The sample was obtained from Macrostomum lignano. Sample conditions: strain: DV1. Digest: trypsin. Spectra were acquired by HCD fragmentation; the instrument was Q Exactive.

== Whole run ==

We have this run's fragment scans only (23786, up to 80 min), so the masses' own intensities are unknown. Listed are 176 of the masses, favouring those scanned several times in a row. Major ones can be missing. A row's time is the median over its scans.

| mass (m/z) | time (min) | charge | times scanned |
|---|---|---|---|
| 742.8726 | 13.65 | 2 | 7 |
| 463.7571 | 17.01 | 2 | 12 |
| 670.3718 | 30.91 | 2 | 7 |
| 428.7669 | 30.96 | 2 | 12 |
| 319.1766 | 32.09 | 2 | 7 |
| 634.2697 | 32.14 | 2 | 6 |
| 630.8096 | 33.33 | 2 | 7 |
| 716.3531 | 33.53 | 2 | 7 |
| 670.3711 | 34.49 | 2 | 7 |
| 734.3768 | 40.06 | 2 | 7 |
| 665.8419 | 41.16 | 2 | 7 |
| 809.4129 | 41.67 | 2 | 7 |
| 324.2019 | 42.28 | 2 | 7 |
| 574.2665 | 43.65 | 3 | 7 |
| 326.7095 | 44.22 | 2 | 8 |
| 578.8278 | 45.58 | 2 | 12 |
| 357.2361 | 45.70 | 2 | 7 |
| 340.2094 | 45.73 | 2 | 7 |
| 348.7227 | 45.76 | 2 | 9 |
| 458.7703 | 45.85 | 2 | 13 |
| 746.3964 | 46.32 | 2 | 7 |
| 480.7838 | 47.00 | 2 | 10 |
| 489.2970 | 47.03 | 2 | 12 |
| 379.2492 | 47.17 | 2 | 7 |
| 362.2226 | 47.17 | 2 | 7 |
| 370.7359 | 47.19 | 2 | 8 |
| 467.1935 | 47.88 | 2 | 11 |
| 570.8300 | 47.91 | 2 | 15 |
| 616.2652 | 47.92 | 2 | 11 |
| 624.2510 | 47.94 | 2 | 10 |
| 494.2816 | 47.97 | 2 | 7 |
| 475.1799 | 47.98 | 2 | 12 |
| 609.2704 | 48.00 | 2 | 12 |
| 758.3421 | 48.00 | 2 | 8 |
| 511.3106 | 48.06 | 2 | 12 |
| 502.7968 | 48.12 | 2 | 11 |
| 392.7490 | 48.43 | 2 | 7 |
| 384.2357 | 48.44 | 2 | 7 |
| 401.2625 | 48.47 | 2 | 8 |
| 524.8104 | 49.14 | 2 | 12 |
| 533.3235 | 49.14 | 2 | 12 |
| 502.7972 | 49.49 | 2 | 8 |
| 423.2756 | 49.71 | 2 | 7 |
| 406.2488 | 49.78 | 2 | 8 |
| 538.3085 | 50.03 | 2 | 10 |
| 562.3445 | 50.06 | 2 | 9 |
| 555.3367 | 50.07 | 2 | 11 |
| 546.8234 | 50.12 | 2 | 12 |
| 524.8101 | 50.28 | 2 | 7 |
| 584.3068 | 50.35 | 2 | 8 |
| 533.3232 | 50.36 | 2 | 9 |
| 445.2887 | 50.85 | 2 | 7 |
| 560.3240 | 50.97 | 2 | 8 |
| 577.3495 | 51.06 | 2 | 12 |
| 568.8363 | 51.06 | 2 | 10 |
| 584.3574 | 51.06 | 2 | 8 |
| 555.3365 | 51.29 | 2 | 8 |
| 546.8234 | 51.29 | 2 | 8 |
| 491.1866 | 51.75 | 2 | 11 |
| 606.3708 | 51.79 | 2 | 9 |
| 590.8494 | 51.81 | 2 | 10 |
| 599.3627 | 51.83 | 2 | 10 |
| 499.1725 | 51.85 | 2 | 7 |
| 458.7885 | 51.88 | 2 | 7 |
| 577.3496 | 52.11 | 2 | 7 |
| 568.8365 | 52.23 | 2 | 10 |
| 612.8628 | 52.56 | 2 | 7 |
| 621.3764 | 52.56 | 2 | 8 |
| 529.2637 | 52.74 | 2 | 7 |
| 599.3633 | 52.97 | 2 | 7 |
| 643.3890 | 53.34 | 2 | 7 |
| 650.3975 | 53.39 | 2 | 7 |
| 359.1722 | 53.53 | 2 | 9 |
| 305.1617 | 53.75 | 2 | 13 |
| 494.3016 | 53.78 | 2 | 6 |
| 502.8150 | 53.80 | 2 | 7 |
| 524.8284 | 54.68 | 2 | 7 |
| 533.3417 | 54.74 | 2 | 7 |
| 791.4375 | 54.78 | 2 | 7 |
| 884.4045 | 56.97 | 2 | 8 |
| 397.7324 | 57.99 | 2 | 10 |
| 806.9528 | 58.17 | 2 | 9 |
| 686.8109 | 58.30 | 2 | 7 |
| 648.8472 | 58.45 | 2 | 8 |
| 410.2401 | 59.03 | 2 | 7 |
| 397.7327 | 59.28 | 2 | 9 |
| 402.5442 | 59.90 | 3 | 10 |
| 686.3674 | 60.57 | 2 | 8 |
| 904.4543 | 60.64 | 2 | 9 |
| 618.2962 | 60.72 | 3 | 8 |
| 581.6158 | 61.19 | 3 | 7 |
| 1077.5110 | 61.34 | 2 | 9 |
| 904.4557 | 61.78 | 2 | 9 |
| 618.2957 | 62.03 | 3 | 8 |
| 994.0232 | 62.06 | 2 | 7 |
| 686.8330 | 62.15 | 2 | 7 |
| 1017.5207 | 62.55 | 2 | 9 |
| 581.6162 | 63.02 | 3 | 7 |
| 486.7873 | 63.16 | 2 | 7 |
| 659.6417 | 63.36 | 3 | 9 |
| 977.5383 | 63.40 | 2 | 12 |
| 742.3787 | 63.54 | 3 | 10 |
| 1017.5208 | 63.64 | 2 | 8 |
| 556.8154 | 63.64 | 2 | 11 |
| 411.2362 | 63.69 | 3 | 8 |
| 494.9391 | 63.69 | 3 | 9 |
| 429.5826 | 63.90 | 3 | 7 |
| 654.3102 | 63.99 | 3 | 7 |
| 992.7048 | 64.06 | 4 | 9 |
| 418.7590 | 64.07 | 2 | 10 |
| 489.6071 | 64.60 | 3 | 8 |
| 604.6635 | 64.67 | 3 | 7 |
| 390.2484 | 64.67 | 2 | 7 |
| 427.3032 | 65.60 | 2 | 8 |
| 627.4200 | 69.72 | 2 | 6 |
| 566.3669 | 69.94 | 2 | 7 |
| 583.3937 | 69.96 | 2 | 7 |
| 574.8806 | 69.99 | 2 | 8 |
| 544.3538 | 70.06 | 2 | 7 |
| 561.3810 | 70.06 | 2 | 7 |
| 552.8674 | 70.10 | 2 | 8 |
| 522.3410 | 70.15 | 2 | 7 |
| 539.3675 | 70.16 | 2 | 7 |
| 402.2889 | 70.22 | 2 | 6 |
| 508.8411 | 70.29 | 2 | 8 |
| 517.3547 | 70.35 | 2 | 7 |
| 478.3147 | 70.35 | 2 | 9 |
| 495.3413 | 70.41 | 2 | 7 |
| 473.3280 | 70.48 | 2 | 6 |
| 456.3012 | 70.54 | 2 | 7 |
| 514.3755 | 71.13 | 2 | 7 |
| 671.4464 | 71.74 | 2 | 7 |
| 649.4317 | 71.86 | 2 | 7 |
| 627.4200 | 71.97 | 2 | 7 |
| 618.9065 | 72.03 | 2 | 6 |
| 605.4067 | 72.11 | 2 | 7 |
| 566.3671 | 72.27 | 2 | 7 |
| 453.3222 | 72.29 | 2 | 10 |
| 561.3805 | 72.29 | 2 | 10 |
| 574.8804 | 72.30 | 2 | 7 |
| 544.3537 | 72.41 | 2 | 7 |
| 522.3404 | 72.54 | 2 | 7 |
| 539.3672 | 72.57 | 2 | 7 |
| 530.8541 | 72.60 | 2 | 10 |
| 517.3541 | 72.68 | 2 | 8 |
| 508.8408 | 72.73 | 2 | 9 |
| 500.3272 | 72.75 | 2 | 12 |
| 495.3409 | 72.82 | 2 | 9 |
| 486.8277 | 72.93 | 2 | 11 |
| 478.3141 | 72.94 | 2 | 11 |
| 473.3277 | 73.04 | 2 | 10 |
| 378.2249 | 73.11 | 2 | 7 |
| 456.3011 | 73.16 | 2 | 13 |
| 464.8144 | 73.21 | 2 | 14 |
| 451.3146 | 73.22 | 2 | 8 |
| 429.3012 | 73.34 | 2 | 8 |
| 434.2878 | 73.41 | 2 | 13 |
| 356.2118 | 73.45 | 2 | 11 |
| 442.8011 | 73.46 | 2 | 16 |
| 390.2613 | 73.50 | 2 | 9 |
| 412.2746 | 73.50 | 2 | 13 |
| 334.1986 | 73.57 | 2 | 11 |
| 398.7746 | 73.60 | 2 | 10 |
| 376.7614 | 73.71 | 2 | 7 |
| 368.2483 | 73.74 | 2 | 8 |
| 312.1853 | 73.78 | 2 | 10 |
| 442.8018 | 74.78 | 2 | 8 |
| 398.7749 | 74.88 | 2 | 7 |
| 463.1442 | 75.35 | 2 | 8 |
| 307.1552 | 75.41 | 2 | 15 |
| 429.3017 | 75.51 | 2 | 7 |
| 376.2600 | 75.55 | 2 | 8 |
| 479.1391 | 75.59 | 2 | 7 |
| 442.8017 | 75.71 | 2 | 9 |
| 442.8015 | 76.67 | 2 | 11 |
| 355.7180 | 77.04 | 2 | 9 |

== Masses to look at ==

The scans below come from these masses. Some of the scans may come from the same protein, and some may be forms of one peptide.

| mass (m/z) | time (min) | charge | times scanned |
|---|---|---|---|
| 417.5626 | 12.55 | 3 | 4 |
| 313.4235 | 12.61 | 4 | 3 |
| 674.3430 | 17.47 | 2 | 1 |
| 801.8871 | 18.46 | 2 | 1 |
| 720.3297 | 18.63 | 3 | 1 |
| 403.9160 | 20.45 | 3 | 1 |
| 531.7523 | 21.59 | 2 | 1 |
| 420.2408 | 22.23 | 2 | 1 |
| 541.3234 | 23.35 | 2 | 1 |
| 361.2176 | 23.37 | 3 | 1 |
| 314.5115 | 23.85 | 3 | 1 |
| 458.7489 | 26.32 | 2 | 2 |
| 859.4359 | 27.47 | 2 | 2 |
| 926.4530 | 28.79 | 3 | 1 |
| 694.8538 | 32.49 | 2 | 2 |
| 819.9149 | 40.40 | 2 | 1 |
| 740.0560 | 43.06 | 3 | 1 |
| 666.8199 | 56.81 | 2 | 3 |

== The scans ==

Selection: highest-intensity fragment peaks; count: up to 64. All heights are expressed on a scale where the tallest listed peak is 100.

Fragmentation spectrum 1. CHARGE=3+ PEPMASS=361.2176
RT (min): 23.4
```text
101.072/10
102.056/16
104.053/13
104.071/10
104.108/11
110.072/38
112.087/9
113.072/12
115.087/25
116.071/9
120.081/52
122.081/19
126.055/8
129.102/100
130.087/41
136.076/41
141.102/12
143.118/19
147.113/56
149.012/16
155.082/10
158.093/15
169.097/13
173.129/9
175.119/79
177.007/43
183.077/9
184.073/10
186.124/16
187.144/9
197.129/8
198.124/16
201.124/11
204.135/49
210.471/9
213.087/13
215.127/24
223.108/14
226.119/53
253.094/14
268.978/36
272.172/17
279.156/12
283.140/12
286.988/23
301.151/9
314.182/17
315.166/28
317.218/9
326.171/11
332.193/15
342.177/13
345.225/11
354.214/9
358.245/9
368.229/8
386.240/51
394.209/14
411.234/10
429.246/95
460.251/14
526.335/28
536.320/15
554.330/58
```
Peaks accounted for: 147.113 y1; 204.135 y2; 332.193 y3; 429.246 y4; 215.127 y4++; 186.124 b2; 386.240 b4; 554.330 b6; 129.102 y1-H2O; 130.087 y1-NH3; 314.182 y3-H2O; 315.166 y3-NH3; 411.234 y4-H2O; 169.097 b2-NH3; 368.229 b4-H2O; 536.320 b6-H2O; 358.245 a4; 526.335 a6; 283.140 int(PQG); 101.072 Imm-Q
Leading candidate: KGSLPAVPQGK - very strong
Protein: Histone H2A (A0A1I8IR38)

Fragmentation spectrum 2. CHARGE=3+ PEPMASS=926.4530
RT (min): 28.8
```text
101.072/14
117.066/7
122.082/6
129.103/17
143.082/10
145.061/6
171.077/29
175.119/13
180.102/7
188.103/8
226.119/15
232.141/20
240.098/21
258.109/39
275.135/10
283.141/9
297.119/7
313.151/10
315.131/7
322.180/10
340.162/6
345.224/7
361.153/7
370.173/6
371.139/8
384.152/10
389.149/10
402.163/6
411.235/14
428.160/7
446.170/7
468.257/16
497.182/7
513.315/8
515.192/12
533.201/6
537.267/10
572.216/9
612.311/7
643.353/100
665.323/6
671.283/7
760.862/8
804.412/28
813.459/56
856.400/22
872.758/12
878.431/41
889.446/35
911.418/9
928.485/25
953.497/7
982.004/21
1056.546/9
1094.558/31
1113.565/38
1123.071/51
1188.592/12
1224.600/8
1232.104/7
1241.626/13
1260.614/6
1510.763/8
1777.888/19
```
Peaks accounted for: 175.119 y1; 232.141 y2; 345.224 y3; 643.353 y6; 322.180 y6++; 813.459 y8; 928.485 y9; 1056.546 y10; 1113.565 y11; 1241.626 y12; 1510.763 y15; 804.412 y16++; 1777.888 y18; 889.446 y18++; 953.497 y19++; 982.004 y20++; 1094.558 y22++; 1123.071 y23++; 1188.592 y24++; 1232.104 y25++; 1260.614 y26++; 878.431 y27+++; 145.061 b2; 258.109 b3; 315.131 b4; 402.163 b5; 533.201 b6; 1224.600 y12-NH3; 612.311 y12-H2O++; 240.098 b3-H2O; 297.119 b4-H2O; 384.152 b5-H2O; 515.192 b6-H2O; 572.216 b7-H2O; 117.066 a2; 143.082 int(P[Oxidation]G-CO); 171.077 int(P[Oxidation]G); 226.119 int(PQ); 283.141 int(GPQ); 340.162 int(GPQG); 389.149 int(P[Oxidation]GSM); 411.235 int(PQGK); 446.170 int(P[Oxidation]GSMG); 537.267 int(P[Oxidation]GPP[Oxidation]GV); 101.072 Imm-Q
Leading candidate: GSP[Oxidation]GSMGPQGKP[Oxidation]GPP[Oxidation]GVQGQDGLP[Oxidation]GQIGR - moderate
Protein: Fibrillar collagen NC1 domain-containing protein (BOX15_Mlig025206g2, A0A267GKF4), if the peptide is right

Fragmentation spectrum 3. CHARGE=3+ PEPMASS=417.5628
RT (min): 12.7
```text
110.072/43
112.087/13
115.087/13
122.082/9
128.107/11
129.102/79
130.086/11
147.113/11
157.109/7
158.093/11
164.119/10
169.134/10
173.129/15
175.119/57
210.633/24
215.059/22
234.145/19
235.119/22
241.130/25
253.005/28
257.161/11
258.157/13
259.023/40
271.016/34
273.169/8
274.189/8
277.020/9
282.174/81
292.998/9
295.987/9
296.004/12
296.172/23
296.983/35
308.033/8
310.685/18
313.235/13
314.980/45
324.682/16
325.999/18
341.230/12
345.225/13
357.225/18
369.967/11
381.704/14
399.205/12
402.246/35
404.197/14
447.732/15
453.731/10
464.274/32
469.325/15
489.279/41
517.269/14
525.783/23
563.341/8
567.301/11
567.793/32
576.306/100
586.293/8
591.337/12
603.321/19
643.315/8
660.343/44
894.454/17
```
Peaks accounted for: 175.119 y1; 274.189 y2; 345.225 y3; 402.246 y4; 489.279 y5; 603.321 y6; 660.343 y7; 399.205 y8++; 894.454 y9; 447.732 y9++; 525.783 y10++; 576.306 y11++; 357.225 b3; 591.337 b5; 296.172 b5++; 324.682 b6++; 381.704 b7++; 453.731 b9++; 157.109 y1-H2O; 158.093 y1-NH3; 257.161 y2-NH3; 586.293 y6-NH3; 643.315 y7-NH3; 517.269 y10-NH3++; 567.301 y11-H2O++; 567.793 y11-NH3++; 173.129 a2; 563.341 a5; 235.119 int(PH); 258.157 int(TR); 110.072 Imm-H; 112.087 Imm-R-NH3
Leading candidate: VTRPHGNSGAVR - very strong
Protein: Large ribosomal subunit protein eL33 (BOX15_Mlig033121g1, A0A267EE04)

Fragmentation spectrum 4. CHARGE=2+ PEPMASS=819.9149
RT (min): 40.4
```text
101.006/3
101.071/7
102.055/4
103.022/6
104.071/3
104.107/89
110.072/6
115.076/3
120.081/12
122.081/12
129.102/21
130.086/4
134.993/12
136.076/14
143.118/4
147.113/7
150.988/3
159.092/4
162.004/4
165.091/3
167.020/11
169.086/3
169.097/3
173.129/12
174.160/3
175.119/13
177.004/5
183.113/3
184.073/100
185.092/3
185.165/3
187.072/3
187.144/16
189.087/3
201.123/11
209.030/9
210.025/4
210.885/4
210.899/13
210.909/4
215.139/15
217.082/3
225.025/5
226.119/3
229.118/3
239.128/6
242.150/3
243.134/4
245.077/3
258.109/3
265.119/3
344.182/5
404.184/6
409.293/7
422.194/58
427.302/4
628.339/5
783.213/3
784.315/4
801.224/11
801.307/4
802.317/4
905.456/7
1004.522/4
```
Peaks accounted for: 147.113 y1; 905.456 y9; 1004.522 y10; 215.139 b2; 344.182 b3; 129.102 y1-H2O; 130.086 y1-NH3; 201.123 y2-NH3; 187.144 a2; 101.071 Imm-Q; 102.055 Imm-E; 136.076 Imm-Y
Leading candidate: TLEYQVSSGVEEVAK - moderate
Protein: GOLGA2L5 domain-containing protein (A0A1I8G227), if the peptide is right

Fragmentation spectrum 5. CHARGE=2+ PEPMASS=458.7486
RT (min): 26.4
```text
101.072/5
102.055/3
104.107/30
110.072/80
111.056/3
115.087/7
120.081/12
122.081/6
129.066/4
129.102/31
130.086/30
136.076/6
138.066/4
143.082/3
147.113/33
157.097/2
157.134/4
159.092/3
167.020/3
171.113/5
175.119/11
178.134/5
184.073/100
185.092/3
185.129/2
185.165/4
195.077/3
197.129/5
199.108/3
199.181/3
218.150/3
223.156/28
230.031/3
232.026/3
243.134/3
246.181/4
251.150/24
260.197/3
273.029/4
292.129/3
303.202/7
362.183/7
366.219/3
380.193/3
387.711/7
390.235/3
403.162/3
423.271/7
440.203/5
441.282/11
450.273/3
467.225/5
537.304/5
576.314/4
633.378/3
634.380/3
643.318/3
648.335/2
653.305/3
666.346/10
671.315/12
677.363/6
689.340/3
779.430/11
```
Peaks accounted for: 147.113 y1; 246.181 y2; 303.202 y3; 450.273 y4; 537.304 y5; 666.346 y6; 779.430 y7; 251.150 b2; 380.193 b3; 467.225 b4; 671.315 b6; 129.102 y1-H2O; 130.086 y1-NH3; 648.335 y6-H2O; 362.183 b3-H2O; 653.305 b6-H2O; 223.156 a2; 643.318 a6; 157.097 int(GV); 243.134 int(LE); 292.129 int(SFG); 102.055 Imm-E; 110.072 Imm-H; 120.081 Imm-F
Leading candidate: HLESFGVK - very strong
Protein: Uncharacterized protein (BOX15_Mlig014741g1, A0A267E3X1)

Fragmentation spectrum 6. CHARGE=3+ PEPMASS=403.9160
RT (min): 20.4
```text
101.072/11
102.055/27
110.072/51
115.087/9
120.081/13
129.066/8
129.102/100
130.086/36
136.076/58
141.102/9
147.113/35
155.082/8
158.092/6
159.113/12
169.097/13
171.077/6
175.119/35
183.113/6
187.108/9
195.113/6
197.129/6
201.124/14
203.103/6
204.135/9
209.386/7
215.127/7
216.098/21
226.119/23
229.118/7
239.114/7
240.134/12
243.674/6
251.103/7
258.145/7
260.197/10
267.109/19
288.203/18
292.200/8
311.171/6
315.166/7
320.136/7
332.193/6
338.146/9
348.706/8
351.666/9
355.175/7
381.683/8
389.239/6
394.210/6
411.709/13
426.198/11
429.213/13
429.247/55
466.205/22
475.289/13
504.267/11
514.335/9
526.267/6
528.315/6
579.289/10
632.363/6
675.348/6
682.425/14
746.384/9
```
Compared with scan 1, the neutral mass is about 128.10 Da heavier. The peaks in common include scan 1's y1, y2, y3, y4 and y4++. Moved by the same mass: scan 1's b4 to 514.335 (b5 here), b6 to 682.425 (b7 here).
Peaks accounted for: 147.113 y1; 204.135 y2; 332.193 y3; 429.247 y4; 215.127 y4++; 528.315 y5; 348.706 y7++; 129.102 b2++; 514.335 b5; 682.425 b7; 130.086 y1-NH3; 187.108 y2-NH3; 315.166 y3-NH3; 240.134 int(GSL-H2O); 258.145 int(GSL); 101.072 Imm-Q
Leading candidate: KKGSLPAVPQGK - very strong
Protein: Histone H2A (A0A1I8IR38)

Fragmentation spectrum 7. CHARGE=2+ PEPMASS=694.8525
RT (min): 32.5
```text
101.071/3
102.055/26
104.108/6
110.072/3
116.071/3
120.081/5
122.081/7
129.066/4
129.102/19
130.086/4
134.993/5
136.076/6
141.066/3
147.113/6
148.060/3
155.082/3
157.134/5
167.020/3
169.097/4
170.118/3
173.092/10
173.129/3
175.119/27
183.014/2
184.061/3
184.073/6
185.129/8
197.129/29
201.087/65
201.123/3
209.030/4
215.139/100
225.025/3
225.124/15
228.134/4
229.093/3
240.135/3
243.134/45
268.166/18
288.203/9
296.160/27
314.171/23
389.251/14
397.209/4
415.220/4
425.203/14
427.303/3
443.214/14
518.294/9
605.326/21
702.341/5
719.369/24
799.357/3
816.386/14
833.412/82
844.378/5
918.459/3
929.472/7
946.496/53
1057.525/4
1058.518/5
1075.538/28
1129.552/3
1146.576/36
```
Peaks accounted for: 175.119 y1; 288.203 y2; 389.251 y3; 518.294 y4; 605.326 y5; 719.369 y6; 833.412 y7; 946.496 y8; 1075.538 y9; 1146.576 y10; 243.134 b2; 314.171 b3; 443.214 b4; 702.341 y6-NH3; 816.386 y7-NH3; 929.472 y8-NH3; 1057.525 y9-H2O; 1058.518 y9-NH3; 1129.552 y10-NH3; 225.124 b2-H2O; 296.160 b3-H2O; 425.203 b4-H2O; 102.055 a1; 215.139 a2; 415.220 a4; 157.134 int(LA-CO); 173.092 int(AE-CO); 185.129 int(LA); 201.087 int(AE); 228.134 int(IN); 229.093 int(NN)
Leading candidate: ELAEINNSETLR - very strong
Protein: E2 ubiquitin-conjugating enzyme (A0A1I8HV70)

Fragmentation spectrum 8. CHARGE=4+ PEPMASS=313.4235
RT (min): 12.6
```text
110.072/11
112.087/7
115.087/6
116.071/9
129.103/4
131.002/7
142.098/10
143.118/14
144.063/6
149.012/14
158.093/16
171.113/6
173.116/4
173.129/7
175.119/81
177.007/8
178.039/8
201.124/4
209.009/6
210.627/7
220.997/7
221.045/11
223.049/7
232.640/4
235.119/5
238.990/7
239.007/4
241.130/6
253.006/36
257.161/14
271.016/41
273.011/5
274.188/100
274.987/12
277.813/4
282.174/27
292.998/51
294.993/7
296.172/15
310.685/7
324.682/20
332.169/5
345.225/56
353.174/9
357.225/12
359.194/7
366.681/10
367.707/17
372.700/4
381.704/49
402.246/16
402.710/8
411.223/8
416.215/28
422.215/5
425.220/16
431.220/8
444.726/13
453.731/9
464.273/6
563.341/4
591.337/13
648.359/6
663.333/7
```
The same neutral mass as scan 3, in a different charge state and at about the same time. Recurring here: scan 3's b5++, b6++, b7++, b9++, y1, y2, y3 and y4.
Peaks accounted for: 175.119 y1; 274.188 y2; 345.225 y3; 173.116 y3++; 402.246 y4; 201.124 b2; 357.225 b3; 591.337 b5; 296.172 b5++; 648.359 b6; 324.682 b6++; 381.704 b7++; 425.220 b8++; 453.731 b9++; 158.093 y1-NH3; 257.161 y2-NH3; 372.700 b7-H2O++; 416.215 b8-H2O++; 444.726 b9-H2O++; 173.129 a2; 563.341 a5; 143.118 int(AV-CO); 171.113 int(AV); 235.119 int(PH); 110.072 Imm-H; 112.087 Imm-R-NH3
Leading candidate: VTRPHGNSGAVR - very strong
Protein: Large ribosomal subunit protein eL33 (BOX15_Mlig033121g1, A0A267EE04)

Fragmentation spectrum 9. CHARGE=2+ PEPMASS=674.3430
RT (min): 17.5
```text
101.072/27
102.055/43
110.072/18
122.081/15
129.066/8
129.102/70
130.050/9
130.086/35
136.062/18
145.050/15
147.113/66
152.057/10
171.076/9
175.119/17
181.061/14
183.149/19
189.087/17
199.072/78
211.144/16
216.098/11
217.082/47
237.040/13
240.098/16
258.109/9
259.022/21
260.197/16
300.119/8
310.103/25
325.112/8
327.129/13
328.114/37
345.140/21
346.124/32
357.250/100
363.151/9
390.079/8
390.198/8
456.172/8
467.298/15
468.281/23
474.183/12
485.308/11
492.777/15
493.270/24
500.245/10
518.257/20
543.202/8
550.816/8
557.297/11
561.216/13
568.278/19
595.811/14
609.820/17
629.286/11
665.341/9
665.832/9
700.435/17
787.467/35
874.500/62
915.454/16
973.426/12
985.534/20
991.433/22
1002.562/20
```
Peaks accounted for: 147.113 y1; 260.197 y2; 357.250 y3; 485.308 y4; 700.435 y6; 787.467 y7; 874.500 y8; 1002.562 y9; 609.820 y11++; 130.050 b1; 217.082 b2; 346.124 b3; 474.183 b4; 561.216 b5; 991.433 b9; 129.102 y1-H2O; 130.086 y1-NH3; 467.298 y4-H2O; 468.281 y4-NH3; 985.534 y9-NH3; 492.777 y9-H2O++; 493.270 y9-NH3++; 557.297 y10-H2O++; 199.072 b2-H2O; 328.114 b3-H2O; 456.172 b4-H2O; 543.202 b5-H2O; 973.426 b9-H2O; 102.055 a1; 189.087 a2; 665.341 precursor-H2O++; 665.832 precursor-NH3++; 183.149 int(PL-CO); 211.144 int(PL); 216.098 int(QS); 240.098 int(EQ-H2O); 258.109 int(EQ); 327.129 int(SEQ-H2O); 345.140 int(SEQ); 390.198 int(SSSK); 101.072 Imm-Q
Leading candidate: [Acetyl]-SSEQSSSKQPLK - very strong
Protein: Large ribosomal subunit protein eL33 (BOX15_Mlig033121g1, A0A267EE04)

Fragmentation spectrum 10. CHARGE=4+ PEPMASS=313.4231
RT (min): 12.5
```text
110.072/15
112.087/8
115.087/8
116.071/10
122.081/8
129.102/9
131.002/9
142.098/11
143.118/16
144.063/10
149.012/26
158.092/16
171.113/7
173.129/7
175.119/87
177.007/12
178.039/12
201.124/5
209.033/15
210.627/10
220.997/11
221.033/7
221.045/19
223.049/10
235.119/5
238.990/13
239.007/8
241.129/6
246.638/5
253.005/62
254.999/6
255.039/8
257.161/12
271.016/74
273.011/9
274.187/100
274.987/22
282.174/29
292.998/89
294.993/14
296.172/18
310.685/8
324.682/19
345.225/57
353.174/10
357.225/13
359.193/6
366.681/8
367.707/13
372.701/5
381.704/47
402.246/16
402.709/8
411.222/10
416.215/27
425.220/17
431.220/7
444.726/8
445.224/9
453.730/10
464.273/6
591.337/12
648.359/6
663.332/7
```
The same precursor as scan 8 and at about the same time. Shared peaks include that scan's b6++, b7++, b8++, b9++, y1, y2, y3 and y4.
Peaks accounted for: 175.119 y1; 274.187 y2; 345.225 y3; 402.246 y4; 201.124 b2; 357.225 b3; 591.337 b5; 296.172 b5++; 648.359 b6; 324.682 b6++; 381.704 b7++; 425.220 b8++; 453.730 b9++; 158.092 y1-NH3; 257.161 y2-NH3; 372.701 b7-H2O++; 416.215 b8-H2O++; 444.726 b9-H2O++; 173.129 a2; 143.118 int(AV-CO); 171.113 int(AV); 235.119 int(PH); 110.072 Imm-H; 112.087 Imm-R-NH3; 445.224 b9-H2O++ isotope
Leading candidate: VTRPHGNSGAVR - very strong
Protein: Large ribosomal subunit protein eL33 (BOX15_Mlig033121g1, A0A267EE04)

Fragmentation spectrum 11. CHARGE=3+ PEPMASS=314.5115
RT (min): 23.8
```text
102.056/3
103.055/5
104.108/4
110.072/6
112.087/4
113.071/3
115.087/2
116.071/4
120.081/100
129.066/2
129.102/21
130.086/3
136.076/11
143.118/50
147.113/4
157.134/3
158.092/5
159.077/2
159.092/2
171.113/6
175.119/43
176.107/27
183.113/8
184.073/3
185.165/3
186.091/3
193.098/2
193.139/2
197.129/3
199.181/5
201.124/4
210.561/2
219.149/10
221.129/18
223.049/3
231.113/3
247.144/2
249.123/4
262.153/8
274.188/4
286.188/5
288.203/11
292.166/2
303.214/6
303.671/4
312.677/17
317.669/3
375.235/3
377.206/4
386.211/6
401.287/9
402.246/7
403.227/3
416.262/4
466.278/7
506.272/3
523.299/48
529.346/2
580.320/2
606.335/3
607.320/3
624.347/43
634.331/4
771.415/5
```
Peaks accounted for: 175.119 y1; 303.214 y2; 466.278 y3; 523.299 y4; 262.153 y4++; 624.347 y5; 312.677 y5++; 771.415 y6; 386.211 y6++; 171.113 b2; 158.092 y1-NH3; 286.188 y2-NH3; 506.272 y4-NH3; 606.335 y5-H2O; 607.320 y5-NH3; 303.671 y5-H2O++; 377.206 y6-H2O++; 143.118 a2; 159.077 int(TG); 219.149 int(VF-CO); 221.129 int(FT-CO); 231.113 int(FT-H2O); 247.144 int(VF); 249.123 int(FT); 292.166 int(YK); 112.087 Imm-R-NH3; 120.081 Imm-F; 136.076 Imm-Y
Leading candidate: AVFTGYKR - very strong
Protein: Large ribosomal subunit protein eL33 (BOX15_Mlig033121g1, A0A267EE04)

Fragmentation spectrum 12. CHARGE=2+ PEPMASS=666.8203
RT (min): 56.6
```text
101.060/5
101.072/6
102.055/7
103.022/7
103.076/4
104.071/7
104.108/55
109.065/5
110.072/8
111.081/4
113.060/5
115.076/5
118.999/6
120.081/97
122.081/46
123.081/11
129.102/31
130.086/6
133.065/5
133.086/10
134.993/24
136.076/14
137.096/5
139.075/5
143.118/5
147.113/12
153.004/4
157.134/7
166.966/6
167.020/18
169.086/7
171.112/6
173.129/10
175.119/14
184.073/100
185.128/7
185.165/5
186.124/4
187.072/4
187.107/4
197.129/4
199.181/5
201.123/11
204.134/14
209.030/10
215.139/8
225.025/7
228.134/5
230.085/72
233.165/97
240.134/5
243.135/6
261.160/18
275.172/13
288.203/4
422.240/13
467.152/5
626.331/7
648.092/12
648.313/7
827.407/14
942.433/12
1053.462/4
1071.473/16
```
Peaks accounted for: no ion series assigned
Leading candidate: not identified
Some peaks fit a peptide that may have been co-isolated: FIEDGGSGFFAGK (2+, m/z 666.32): 147.113 y1; 204.134 y2; 261.160 b2; 275.172 y3; 422.240 y4; 626.331 y6; 827.407 y9; 942.433 y10; 1071.473 y11

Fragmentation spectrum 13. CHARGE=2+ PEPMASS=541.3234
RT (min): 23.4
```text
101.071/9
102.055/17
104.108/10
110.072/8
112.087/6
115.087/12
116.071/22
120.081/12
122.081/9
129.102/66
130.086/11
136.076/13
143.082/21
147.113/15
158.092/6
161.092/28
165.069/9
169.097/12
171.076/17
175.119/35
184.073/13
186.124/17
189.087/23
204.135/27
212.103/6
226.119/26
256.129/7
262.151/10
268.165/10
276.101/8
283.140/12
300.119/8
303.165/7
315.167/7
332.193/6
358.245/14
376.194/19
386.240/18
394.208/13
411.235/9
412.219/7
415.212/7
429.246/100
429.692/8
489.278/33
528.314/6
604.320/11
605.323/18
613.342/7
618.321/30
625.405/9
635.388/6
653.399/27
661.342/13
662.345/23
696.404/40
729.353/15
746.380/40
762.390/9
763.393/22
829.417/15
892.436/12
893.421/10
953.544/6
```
The same neutral mass as scan 1, in a different charge state and at about the same time. The peaks in common include scan 1's b2, b4, y1, y2, y3 and y4.
Peaks accounted for: 147.113 y1; 204.135 y2; 332.193 y3; 429.246 y4; 528.314 y5; 696.404 y7; 953.544 y10; 186.124 b2; 386.240 b4; 653.399 b7; 129.102 y1-H2O; 130.086 y1-NH3; 315.167 y3-NH3; 411.235 y4-H2O; 412.219 y4-NH3; 169.097 b2-NH3; 256.129 b3-NH3; 635.388 b7-H2O; 358.245 a4; 625.405 a7; 268.165 int(PAV); 283.140 int(PQG); 101.071 Imm-Q
Leading candidate: KGSLPAVPQGK - very strong
Protein: Histone H2A (A0A1I8IR38)

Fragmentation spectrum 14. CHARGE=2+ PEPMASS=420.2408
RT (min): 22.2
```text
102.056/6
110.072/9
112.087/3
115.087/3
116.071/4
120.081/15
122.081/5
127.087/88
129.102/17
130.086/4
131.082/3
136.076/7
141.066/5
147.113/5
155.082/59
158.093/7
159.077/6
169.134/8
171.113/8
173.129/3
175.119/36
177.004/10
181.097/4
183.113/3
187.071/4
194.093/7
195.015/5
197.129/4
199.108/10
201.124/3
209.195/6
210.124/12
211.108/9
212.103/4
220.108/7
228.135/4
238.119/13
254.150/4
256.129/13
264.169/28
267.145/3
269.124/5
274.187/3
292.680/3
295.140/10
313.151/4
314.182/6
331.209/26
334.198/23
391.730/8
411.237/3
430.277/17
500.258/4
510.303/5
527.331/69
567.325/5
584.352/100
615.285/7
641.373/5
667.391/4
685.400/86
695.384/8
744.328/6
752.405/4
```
Peaks accounted for: 175.119 y1; 274.187 y2; 331.209 y3; 430.277 y4; 527.331 y5; 264.169 y5++; 584.352 y6; 292.680 y6++; 685.400 y7; 391.730 y8++; 155.082 b2; 256.129 b3; 313.151 b4; 158.093 y1-NH3; 314.182 y3-NH3; 510.303 y5-NH3; 567.325 y6-NH3; 667.391 y7-H2O; 334.198 y7-H2O++; 238.119 b3-H2O; 295.140 b4-H2O; 127.087 a2; 228.135 a3; 411.237 precursor-H2O++; 131.082 int(TG-CO); 141.066 int(TG-H2O); 159.077 int(TG); 169.134 int(PV-CO); 171.113 int(PT-CO); 181.097 int(PT-H2O); 197.129 int(PV); 199.108 int(PT); 254.150 int(GPV); 112.087 Imm-R-NH3
Leading candidate: GPTGPVGVR - very strong
Protein: Fibrillar collagen NC1 domain-containing protein (BOX15_Mlig025206g2, A0A267GKF4)

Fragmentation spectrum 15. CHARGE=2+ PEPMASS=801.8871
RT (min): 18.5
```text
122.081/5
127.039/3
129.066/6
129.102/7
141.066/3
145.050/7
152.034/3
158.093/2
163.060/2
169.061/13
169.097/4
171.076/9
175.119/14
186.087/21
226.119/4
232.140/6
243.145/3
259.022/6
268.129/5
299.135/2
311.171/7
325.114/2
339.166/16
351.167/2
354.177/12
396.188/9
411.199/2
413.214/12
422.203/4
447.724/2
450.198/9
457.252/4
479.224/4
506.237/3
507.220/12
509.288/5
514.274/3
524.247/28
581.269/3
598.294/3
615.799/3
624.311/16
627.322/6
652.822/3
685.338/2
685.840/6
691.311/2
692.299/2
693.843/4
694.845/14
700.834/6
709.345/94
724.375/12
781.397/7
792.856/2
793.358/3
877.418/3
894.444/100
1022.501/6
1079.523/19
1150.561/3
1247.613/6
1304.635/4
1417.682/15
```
Peaks accounted for: 175.119 y1; 232.140 y2; 457.252 y4; 514.274 y5; 627.322 y6; 724.375 y7; 781.397 y8; 894.444 y9; 447.724 y9++; 1022.501 y10; 1079.523 y11; 1150.561 y12; 1247.613 y13; 624.311 y13++; 1304.635 y14; 652.822 y14++; 1417.682 y15; 709.345 y15++; 186.087 b2; 299.135 b3; 524.247 b6; 581.269 b7; 877.418 y9-NH3; 615.799 y13-NH3++; 700.834 y15-NH3++; 169.061 b2-NH3; 506.237 b6-H2O; 507.220 b6-NH3; 691.311 b8-H2O; 692.299 b8-NH3; 158.093 a2; 129.066 int(AG); 169.097 int(PA); 171.076 int(P[Oxidation]G); 226.119 int(PQ); 268.129 int(P[Oxidation]GP); 339.166 int(P[Oxidation]GPA); 354.177 int(PAGQ); 396.188 int(QP[Oxidation]GP)
Leading candidate: GQP[Oxidation]GPAGQP[Oxidation]GPP[Oxidation]GPQGR - strong
Protein: Fibrillar collagen NC1 domain-containing protein (BOX15_Mlig025206g2, A0A267GKF4)

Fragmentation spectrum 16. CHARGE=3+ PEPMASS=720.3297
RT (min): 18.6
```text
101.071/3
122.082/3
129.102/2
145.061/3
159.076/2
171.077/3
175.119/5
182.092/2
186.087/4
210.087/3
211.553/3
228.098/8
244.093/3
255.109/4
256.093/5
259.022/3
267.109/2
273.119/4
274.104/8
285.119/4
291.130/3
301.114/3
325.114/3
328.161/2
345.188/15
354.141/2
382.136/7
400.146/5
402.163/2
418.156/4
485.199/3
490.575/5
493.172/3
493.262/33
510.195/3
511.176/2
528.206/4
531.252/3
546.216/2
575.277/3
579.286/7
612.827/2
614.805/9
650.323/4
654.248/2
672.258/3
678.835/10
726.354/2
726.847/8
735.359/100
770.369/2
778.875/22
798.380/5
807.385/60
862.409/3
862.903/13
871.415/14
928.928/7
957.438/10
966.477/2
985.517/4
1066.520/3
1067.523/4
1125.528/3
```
Peaks accounted for: 175.119 y1; 345.188 y3; 531.252 y5; 985.517 y9; 493.262 y9++; 579.286 y11++; 614.805 y12++; 650.323 y13++; 678.835 y14++; 735.359 y15++; 778.875 y16++; 807.385 y17++; 871.415 y18++; 928.928 y19++; 957.438 y20++; 145.061 b2; 418.156 b5; 546.216 b6; 328.161 y3-NH3; 726.354 y15-H2O++; 726.847 y15-NH3++; 770.369 y16-NH3++; 798.380 y17-H2O++; 862.409 y18-H2O++; 862.903 y18-NH3++; 228.098 b3-H2O; 285.119 b4-H2O; 400.146 b5-H2O; 528.206 b6-H2O; 672.258 b8-H2O; 159.076 int(TG); 171.077 int(P[Oxidation]G); 186.087 int(QG); 244.093 int(DQ); 255.109 int(QGS-H2O); 256.093 int(TGD-H2O); 273.119 int(QGS); 274.104 int(TGD); 301.114 int(GDQ); 402.163 int(TGDQ); 485.199 int(P[Oxidation]GAAGD); 101.071 Imm-Q
Leading candidate: GSTGDQGSP[Oxidation]GAAGDQGLRGEP[Oxidation]GR - moderate
Protein: Fibrillar collagen NC1 domain-containing protein (BOX15_Mlig025206g2, A0A267GKF4), if the peptide is right

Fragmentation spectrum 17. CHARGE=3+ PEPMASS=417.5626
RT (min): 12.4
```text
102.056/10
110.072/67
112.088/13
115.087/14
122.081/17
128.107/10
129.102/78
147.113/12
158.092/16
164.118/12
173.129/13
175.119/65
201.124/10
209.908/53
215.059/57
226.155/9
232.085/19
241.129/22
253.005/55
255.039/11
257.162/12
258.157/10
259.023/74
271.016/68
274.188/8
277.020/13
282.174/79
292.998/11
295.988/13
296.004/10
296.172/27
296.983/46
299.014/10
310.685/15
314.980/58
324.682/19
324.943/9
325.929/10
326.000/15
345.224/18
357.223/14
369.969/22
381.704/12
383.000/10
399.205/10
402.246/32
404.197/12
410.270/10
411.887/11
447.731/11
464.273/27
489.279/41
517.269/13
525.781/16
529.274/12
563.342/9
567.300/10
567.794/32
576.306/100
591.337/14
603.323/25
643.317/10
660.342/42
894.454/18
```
The same precursor as scan 3 and at about the same time. Recurring here: that scan's y5, y6, y7, y8++, y9, y9++, y10++ and y11++.
Peaks accounted for: 175.119 y1; 274.188 y2; 345.224 y3; 402.246 y4; 489.279 y5; 603.323 y6; 660.342 y7; 399.205 y8++; 894.454 y9; 447.731 y9++; 525.781 y10++; 576.306 y11++; 201.124 b2; 357.223 b3; 591.337 b5; 296.172 b5++; 324.682 b6++; 381.704 b7++; 158.092 y1-NH3; 257.162 y2-NH3; 643.317 y7-NH3; 517.269 y10-NH3++; 567.300 y11-H2O++; 567.794 y11-NH3++; 173.129 a2; 563.342 a5; 411.887 precursor-NH3+++; 258.157 int(TR); 110.072 Imm-H; 112.088 Imm-R-NH3
Leading candidate: VTRPHGNSGAVR - very strong
Protein: Large ribosomal subunit protein eL33 (BOX15_Mlig033121g1, A0A267EE04)

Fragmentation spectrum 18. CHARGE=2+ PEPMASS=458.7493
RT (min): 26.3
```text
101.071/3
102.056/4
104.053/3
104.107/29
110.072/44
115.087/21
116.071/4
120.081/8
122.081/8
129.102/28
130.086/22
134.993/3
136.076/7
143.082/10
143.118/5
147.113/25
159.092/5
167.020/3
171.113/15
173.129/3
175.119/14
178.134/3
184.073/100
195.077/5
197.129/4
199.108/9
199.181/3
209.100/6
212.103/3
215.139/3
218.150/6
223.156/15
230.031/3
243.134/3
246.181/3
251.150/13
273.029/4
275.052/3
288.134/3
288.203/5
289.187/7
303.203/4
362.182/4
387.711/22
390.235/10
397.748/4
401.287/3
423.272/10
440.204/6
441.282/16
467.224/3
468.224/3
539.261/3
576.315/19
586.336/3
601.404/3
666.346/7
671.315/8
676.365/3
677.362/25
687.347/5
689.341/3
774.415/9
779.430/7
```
Same precursor as scan 5 and at about the same time. The peaks in common include that scan's b2, b4, b6, y1, y2, y3, y6 and y7.
Peaks accounted for: 147.113 y1; 246.181 y2; 303.203 y3; 666.346 y6; 779.430 y7; 251.150 b2; 467.224 b4; 671.315 b6; 129.102 y1-H2O; 130.086 y1-NH3; 362.182 b3-H2O; 223.156 a2; 102.056 Imm-E; 110.072 Imm-H; 120.081 Imm-F
Leading candidate: HLESFGVK - strong
Protein: Uncharacterized protein (BOX15_Mlig014741g1, A0A267E3X1)
Probably mixed in: AAPTWTAAK (2+, m/z 458.75): 143.082 b2; 218.150 y2; 289.187 y3; 390.235 y4; 576.315 y5; 677.362 y6; 774.415 y7

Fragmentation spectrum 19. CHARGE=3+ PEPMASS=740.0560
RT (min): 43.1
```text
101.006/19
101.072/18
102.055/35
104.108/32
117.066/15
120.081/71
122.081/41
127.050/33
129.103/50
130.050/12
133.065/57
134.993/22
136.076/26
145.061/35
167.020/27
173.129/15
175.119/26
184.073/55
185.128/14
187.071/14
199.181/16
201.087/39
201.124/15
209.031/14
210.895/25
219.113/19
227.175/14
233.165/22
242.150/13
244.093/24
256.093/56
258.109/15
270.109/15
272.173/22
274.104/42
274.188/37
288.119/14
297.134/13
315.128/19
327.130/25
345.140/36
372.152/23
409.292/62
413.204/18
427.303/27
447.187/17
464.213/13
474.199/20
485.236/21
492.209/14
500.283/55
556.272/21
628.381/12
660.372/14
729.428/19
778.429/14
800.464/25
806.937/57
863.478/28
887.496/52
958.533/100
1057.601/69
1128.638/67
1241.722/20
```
Peaks accounted for: 175.119 y1; 274.188 y2; 500.283 y4; 628.381 y5; 729.428 y6; 800.464 y7; 887.496 y8; 958.533 y9; 1057.601 y10; 1128.638 y11; 1241.722 y12; 778.429 y15++; 806.937 y16++; 863.478 y17++; 145.061 b2; 274.104 b3; 345.140 b4; 492.209 b5; 127.050 b2-H2O; 256.093 b3-H2O; 327.130 b4-H2O; 474.199 b5-H2O; 117.066 a2; 464.213 a5; 185.128 int(LA); 187.071 int(GE); 201.087 int(EA); 219.113 int(AF); 242.150 int(QL); 244.093 int(GGE); 258.109 int(EQ); 270.109 int(SEA-H2O); 288.119 int(SEA); 315.128 int(GEQ); 372.152 int(GGEQ); 101.072 Imm-Q; 102.055 Imm-E; 120.081 Imm-F
Leading candidate: GSEAFLGGEQLAVASATKPEVR selected as M+1 - very strong
Protein: Aminomethyltransferase, mitochondrial (A0A1I8IRT3)

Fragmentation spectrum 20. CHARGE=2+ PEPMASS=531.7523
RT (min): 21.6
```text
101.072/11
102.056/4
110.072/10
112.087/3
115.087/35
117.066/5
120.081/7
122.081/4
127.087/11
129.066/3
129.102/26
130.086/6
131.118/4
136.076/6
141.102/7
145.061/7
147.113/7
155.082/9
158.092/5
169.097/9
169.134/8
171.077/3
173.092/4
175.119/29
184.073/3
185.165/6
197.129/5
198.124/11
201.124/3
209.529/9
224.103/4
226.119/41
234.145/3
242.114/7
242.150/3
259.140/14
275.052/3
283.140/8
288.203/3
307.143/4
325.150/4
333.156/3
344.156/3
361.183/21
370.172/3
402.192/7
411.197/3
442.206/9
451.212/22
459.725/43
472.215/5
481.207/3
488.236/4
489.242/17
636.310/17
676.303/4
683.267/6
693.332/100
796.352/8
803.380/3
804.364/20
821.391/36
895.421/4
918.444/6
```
Peaks accounted for: 175.119 y1; 361.183 y3; 489.242 y4; 636.310 y5; 693.332 y6; 821.391 y7; 411.197 y7++; 918.444 y8; 459.725 y8++; 488.236 y9++; 145.061 b2; 242.114 b3; 370.172 b4; 158.092 y1-NH3; 344.156 y3-NH3; 472.215 y4-NH3; 676.303 y6-NH3; 803.380 y7-H2O; 804.364 y7-NH3; 402.192 y7-H2O++; 451.212 y8-NH3++; 224.103 b3-H2O; 117.066 a2; 127.087 int(GP-CO); 155.082 int(GP); 198.124 int(PQ-CO); 226.119 int(PQ); 283.140 int(GPQ); 333.156 int(QGF); 101.072 Imm-Q; 102.056 Imm-E; 112.087 Imm-R-NH3; 120.081 Imm-F
Leading candidate: SGPQGFQGER - very strong
Protein: Fibrillar collagen NC1 domain-containing protein (BOX15_Mlig025206g2, A0A267GKF4)

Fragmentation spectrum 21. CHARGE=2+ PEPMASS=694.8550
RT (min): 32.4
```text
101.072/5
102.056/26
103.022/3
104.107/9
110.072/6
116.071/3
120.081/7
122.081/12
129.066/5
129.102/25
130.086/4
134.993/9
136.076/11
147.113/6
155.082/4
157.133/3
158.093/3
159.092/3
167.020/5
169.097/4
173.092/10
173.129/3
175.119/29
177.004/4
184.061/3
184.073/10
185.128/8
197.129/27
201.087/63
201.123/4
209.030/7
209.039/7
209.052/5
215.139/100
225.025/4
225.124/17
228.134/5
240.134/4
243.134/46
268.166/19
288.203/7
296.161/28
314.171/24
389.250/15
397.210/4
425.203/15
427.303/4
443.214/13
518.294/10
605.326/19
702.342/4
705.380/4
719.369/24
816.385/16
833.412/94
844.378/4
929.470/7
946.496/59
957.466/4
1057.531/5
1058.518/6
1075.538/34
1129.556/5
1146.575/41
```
Same precursor as scan 7 and at about the same time. Shared peaks include that scan's y3, y4, y5, y6, y7, y8, y9 and y10.
Peaks accounted for: 175.119 y1; 288.203 y2; 389.250 y3; 518.294 y4; 605.326 y5; 719.369 y6; 833.412 y7; 946.496 y8; 1075.538 y9; 1146.575 y10; 243.134 b2; 314.171 b3; 443.214 b4; 158.093 y1-NH3; 702.342 y6-NH3; 816.385 y7-NH3; 929.470 y8-NH3; 1057.531 y9-H2O; 1058.518 y9-NH3; 1129.556 y10-NH3; 225.124 b2-H2O; 296.161 b3-H2O; 425.203 b4-H2O; 102.056 a1; 215.139 a2; 157.133 int(LA-CO); 173.092 int(AE-CO); 185.128 int(LA); 201.087 int(AE); 228.134 int(IN)
Leading candidate: ELAEINNSETLR - very strong
Protein: E2 ubiquitin-conjugating enzyme (A0A1I8HV70)

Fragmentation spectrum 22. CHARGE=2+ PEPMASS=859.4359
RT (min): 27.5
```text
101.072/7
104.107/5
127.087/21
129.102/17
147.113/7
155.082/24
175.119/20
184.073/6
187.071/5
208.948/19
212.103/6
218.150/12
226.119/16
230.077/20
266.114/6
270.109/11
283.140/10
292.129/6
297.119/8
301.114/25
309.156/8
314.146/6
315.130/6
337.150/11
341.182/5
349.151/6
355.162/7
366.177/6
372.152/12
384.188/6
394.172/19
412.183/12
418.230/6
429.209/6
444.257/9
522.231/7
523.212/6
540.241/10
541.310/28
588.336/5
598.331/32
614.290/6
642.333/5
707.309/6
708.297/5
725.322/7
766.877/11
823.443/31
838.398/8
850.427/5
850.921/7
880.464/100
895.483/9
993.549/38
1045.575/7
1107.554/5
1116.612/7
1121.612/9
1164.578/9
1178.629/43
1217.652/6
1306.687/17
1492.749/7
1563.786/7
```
Peaks accounted for: 175.119 y1; 444.257 y4; 541.310 y5; 598.331 y6; 823.443 y8; 880.464 y9; 993.549 y10; 1121.612 y11; 1178.629 y12; 1306.687 y13; 1492.749 y15; 1563.786 y16; 155.082 b2; 226.119 b3; 283.140 b4; 412.183 b5; 540.241 b6; 725.322 b8; 838.398 b9; 394.172 b5-H2O; 522.231 b6-H2O; 523.212 b6-NH3; 707.309 b8-H2O; 708.297 b8-NH3; 127.087 a2; 384.188 a5; 850.427 precursor-H2O++; 850.921 precursor-NH3++; 187.071 int(GE); 297.119 int(GEQ-H2O); 314.146 int(QGQ); 315.130 int(GEQ); 355.162 int(PAGE); 372.152 int(GEQG); 101.072 Imm-Q
Leading candidate: GPAGEQGQIGPQGPP[Oxidation]GVR - moderate
Protein: Fibrillar collagen NC1 domain-containing protein (BOX15_Mlig025206g2, A0A267GKF4), if the peptide is right

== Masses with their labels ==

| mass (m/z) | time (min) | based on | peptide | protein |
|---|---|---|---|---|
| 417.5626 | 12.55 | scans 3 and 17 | VTRPHGNSGAVR | Large ribosomal subunit protein eL33 (A0A267EE04) |
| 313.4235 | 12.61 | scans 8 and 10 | VTRPHGNSGAVR | Large ribosomal subunit protein eL33 (A0A267EE04) |
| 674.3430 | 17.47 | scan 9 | [Acetyl]-SSEQSSSKQPLK | Large ribosomal subunit protein eL33 (A0A267EE04) |
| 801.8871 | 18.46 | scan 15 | GQP[Oxidation]GPAGQP[Oxidation]GPP[Oxidation]GPQGR | Fibrillar collagen NC1 domain-containing protein (A0A267GKF4) |
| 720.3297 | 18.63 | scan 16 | GSTGDQGSP[Oxidation]GAAGDQGLRGEP[Oxidation]GR (uncertain) | Fibrillar collagen NC1 domain-containing protein (A0A267GKF4), if the peptide is right |
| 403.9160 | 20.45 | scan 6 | KKGSLPAVPQGK | Histone H2A (A0A1I8IR38) |
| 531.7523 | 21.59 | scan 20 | SGPQGFQGER | Fibrillar collagen NC1 domain-containing protein (A0A267GKF4) |
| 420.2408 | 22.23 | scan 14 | GPTGPVGVR | Fibrillar collagen NC1 domain-containing protein (A0A267GKF4) |
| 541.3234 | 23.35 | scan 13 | KGSLPAVPQGK | Histone H2A (A0A1I8IR38) |
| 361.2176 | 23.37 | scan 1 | KGSLPAVPQGK | Histone H2A (A0A1I8IR38) |
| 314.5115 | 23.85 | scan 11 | AVFTGYKR | Large ribosomal subunit protein eL33 (A0A267EE04) |
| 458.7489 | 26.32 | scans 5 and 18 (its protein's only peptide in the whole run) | HLESFGVK | Uncharacterized protein (A0A267E3X1) (rests on one peptide) |
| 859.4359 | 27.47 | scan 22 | GPAGEQGQIGPQGPP[Oxidation]GVR (uncertain) | Fibrillar collagen NC1 domain-containing protein (A0A267GKF4), if the peptide is right |
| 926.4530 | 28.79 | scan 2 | GSP[Oxidation]GSMGPQGKP[Oxidation]GPP[Oxidation]GVQGQDGLP[Oxidation]GQIGR (uncertain) | Fibrillar collagen NC1 domain-containing protein (A0A267GKF4), if the peptide is right |
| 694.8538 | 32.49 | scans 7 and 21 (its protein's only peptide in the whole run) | ELAEINNSETLR | E2 ubiquitin-conjugating enzyme (A0A1I8HV70) (rests on one peptide) |
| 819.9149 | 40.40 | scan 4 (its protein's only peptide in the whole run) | TLEYQVSSGVEEVAK (uncertain) | GOLGA2L5 domain-containing protein (A0A1I8G227), if the peptide is right (rests on one peptide) |
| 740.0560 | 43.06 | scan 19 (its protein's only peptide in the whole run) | GSEAFLGGEQLAVASATKPEVR selected as M+1 | Aminomethyltransferase, mitochondrial (A0A1I8IRT3) (rests on one peptide) |
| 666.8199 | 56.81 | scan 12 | no label | - |

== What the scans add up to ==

- Scans 1, 6 and 13: 2 peptides of Histone H2A (A0A1I8IR38). These scans cover residues 122-133 of its 135 residues.
- Scans 3, 8, 9, 10, 11 and 17: 3 peptides of Large ribosomal subunit protein eL33 (BOX15_Mlig033121g1, A0A267EE04). These scans cover residues 11-22, 33-40 and 100-111 of its 136 residues.
- Scans 14, 15 and 20: 3 peptides of Fibrillar collagen NC1 domain-containing protein (BOX15_Mlig025206g2, A0A267GKF4). These scans cover residues 594-602 and 861-887 of its 1757 residues. Scans 2, 16 and 22 may belong here too.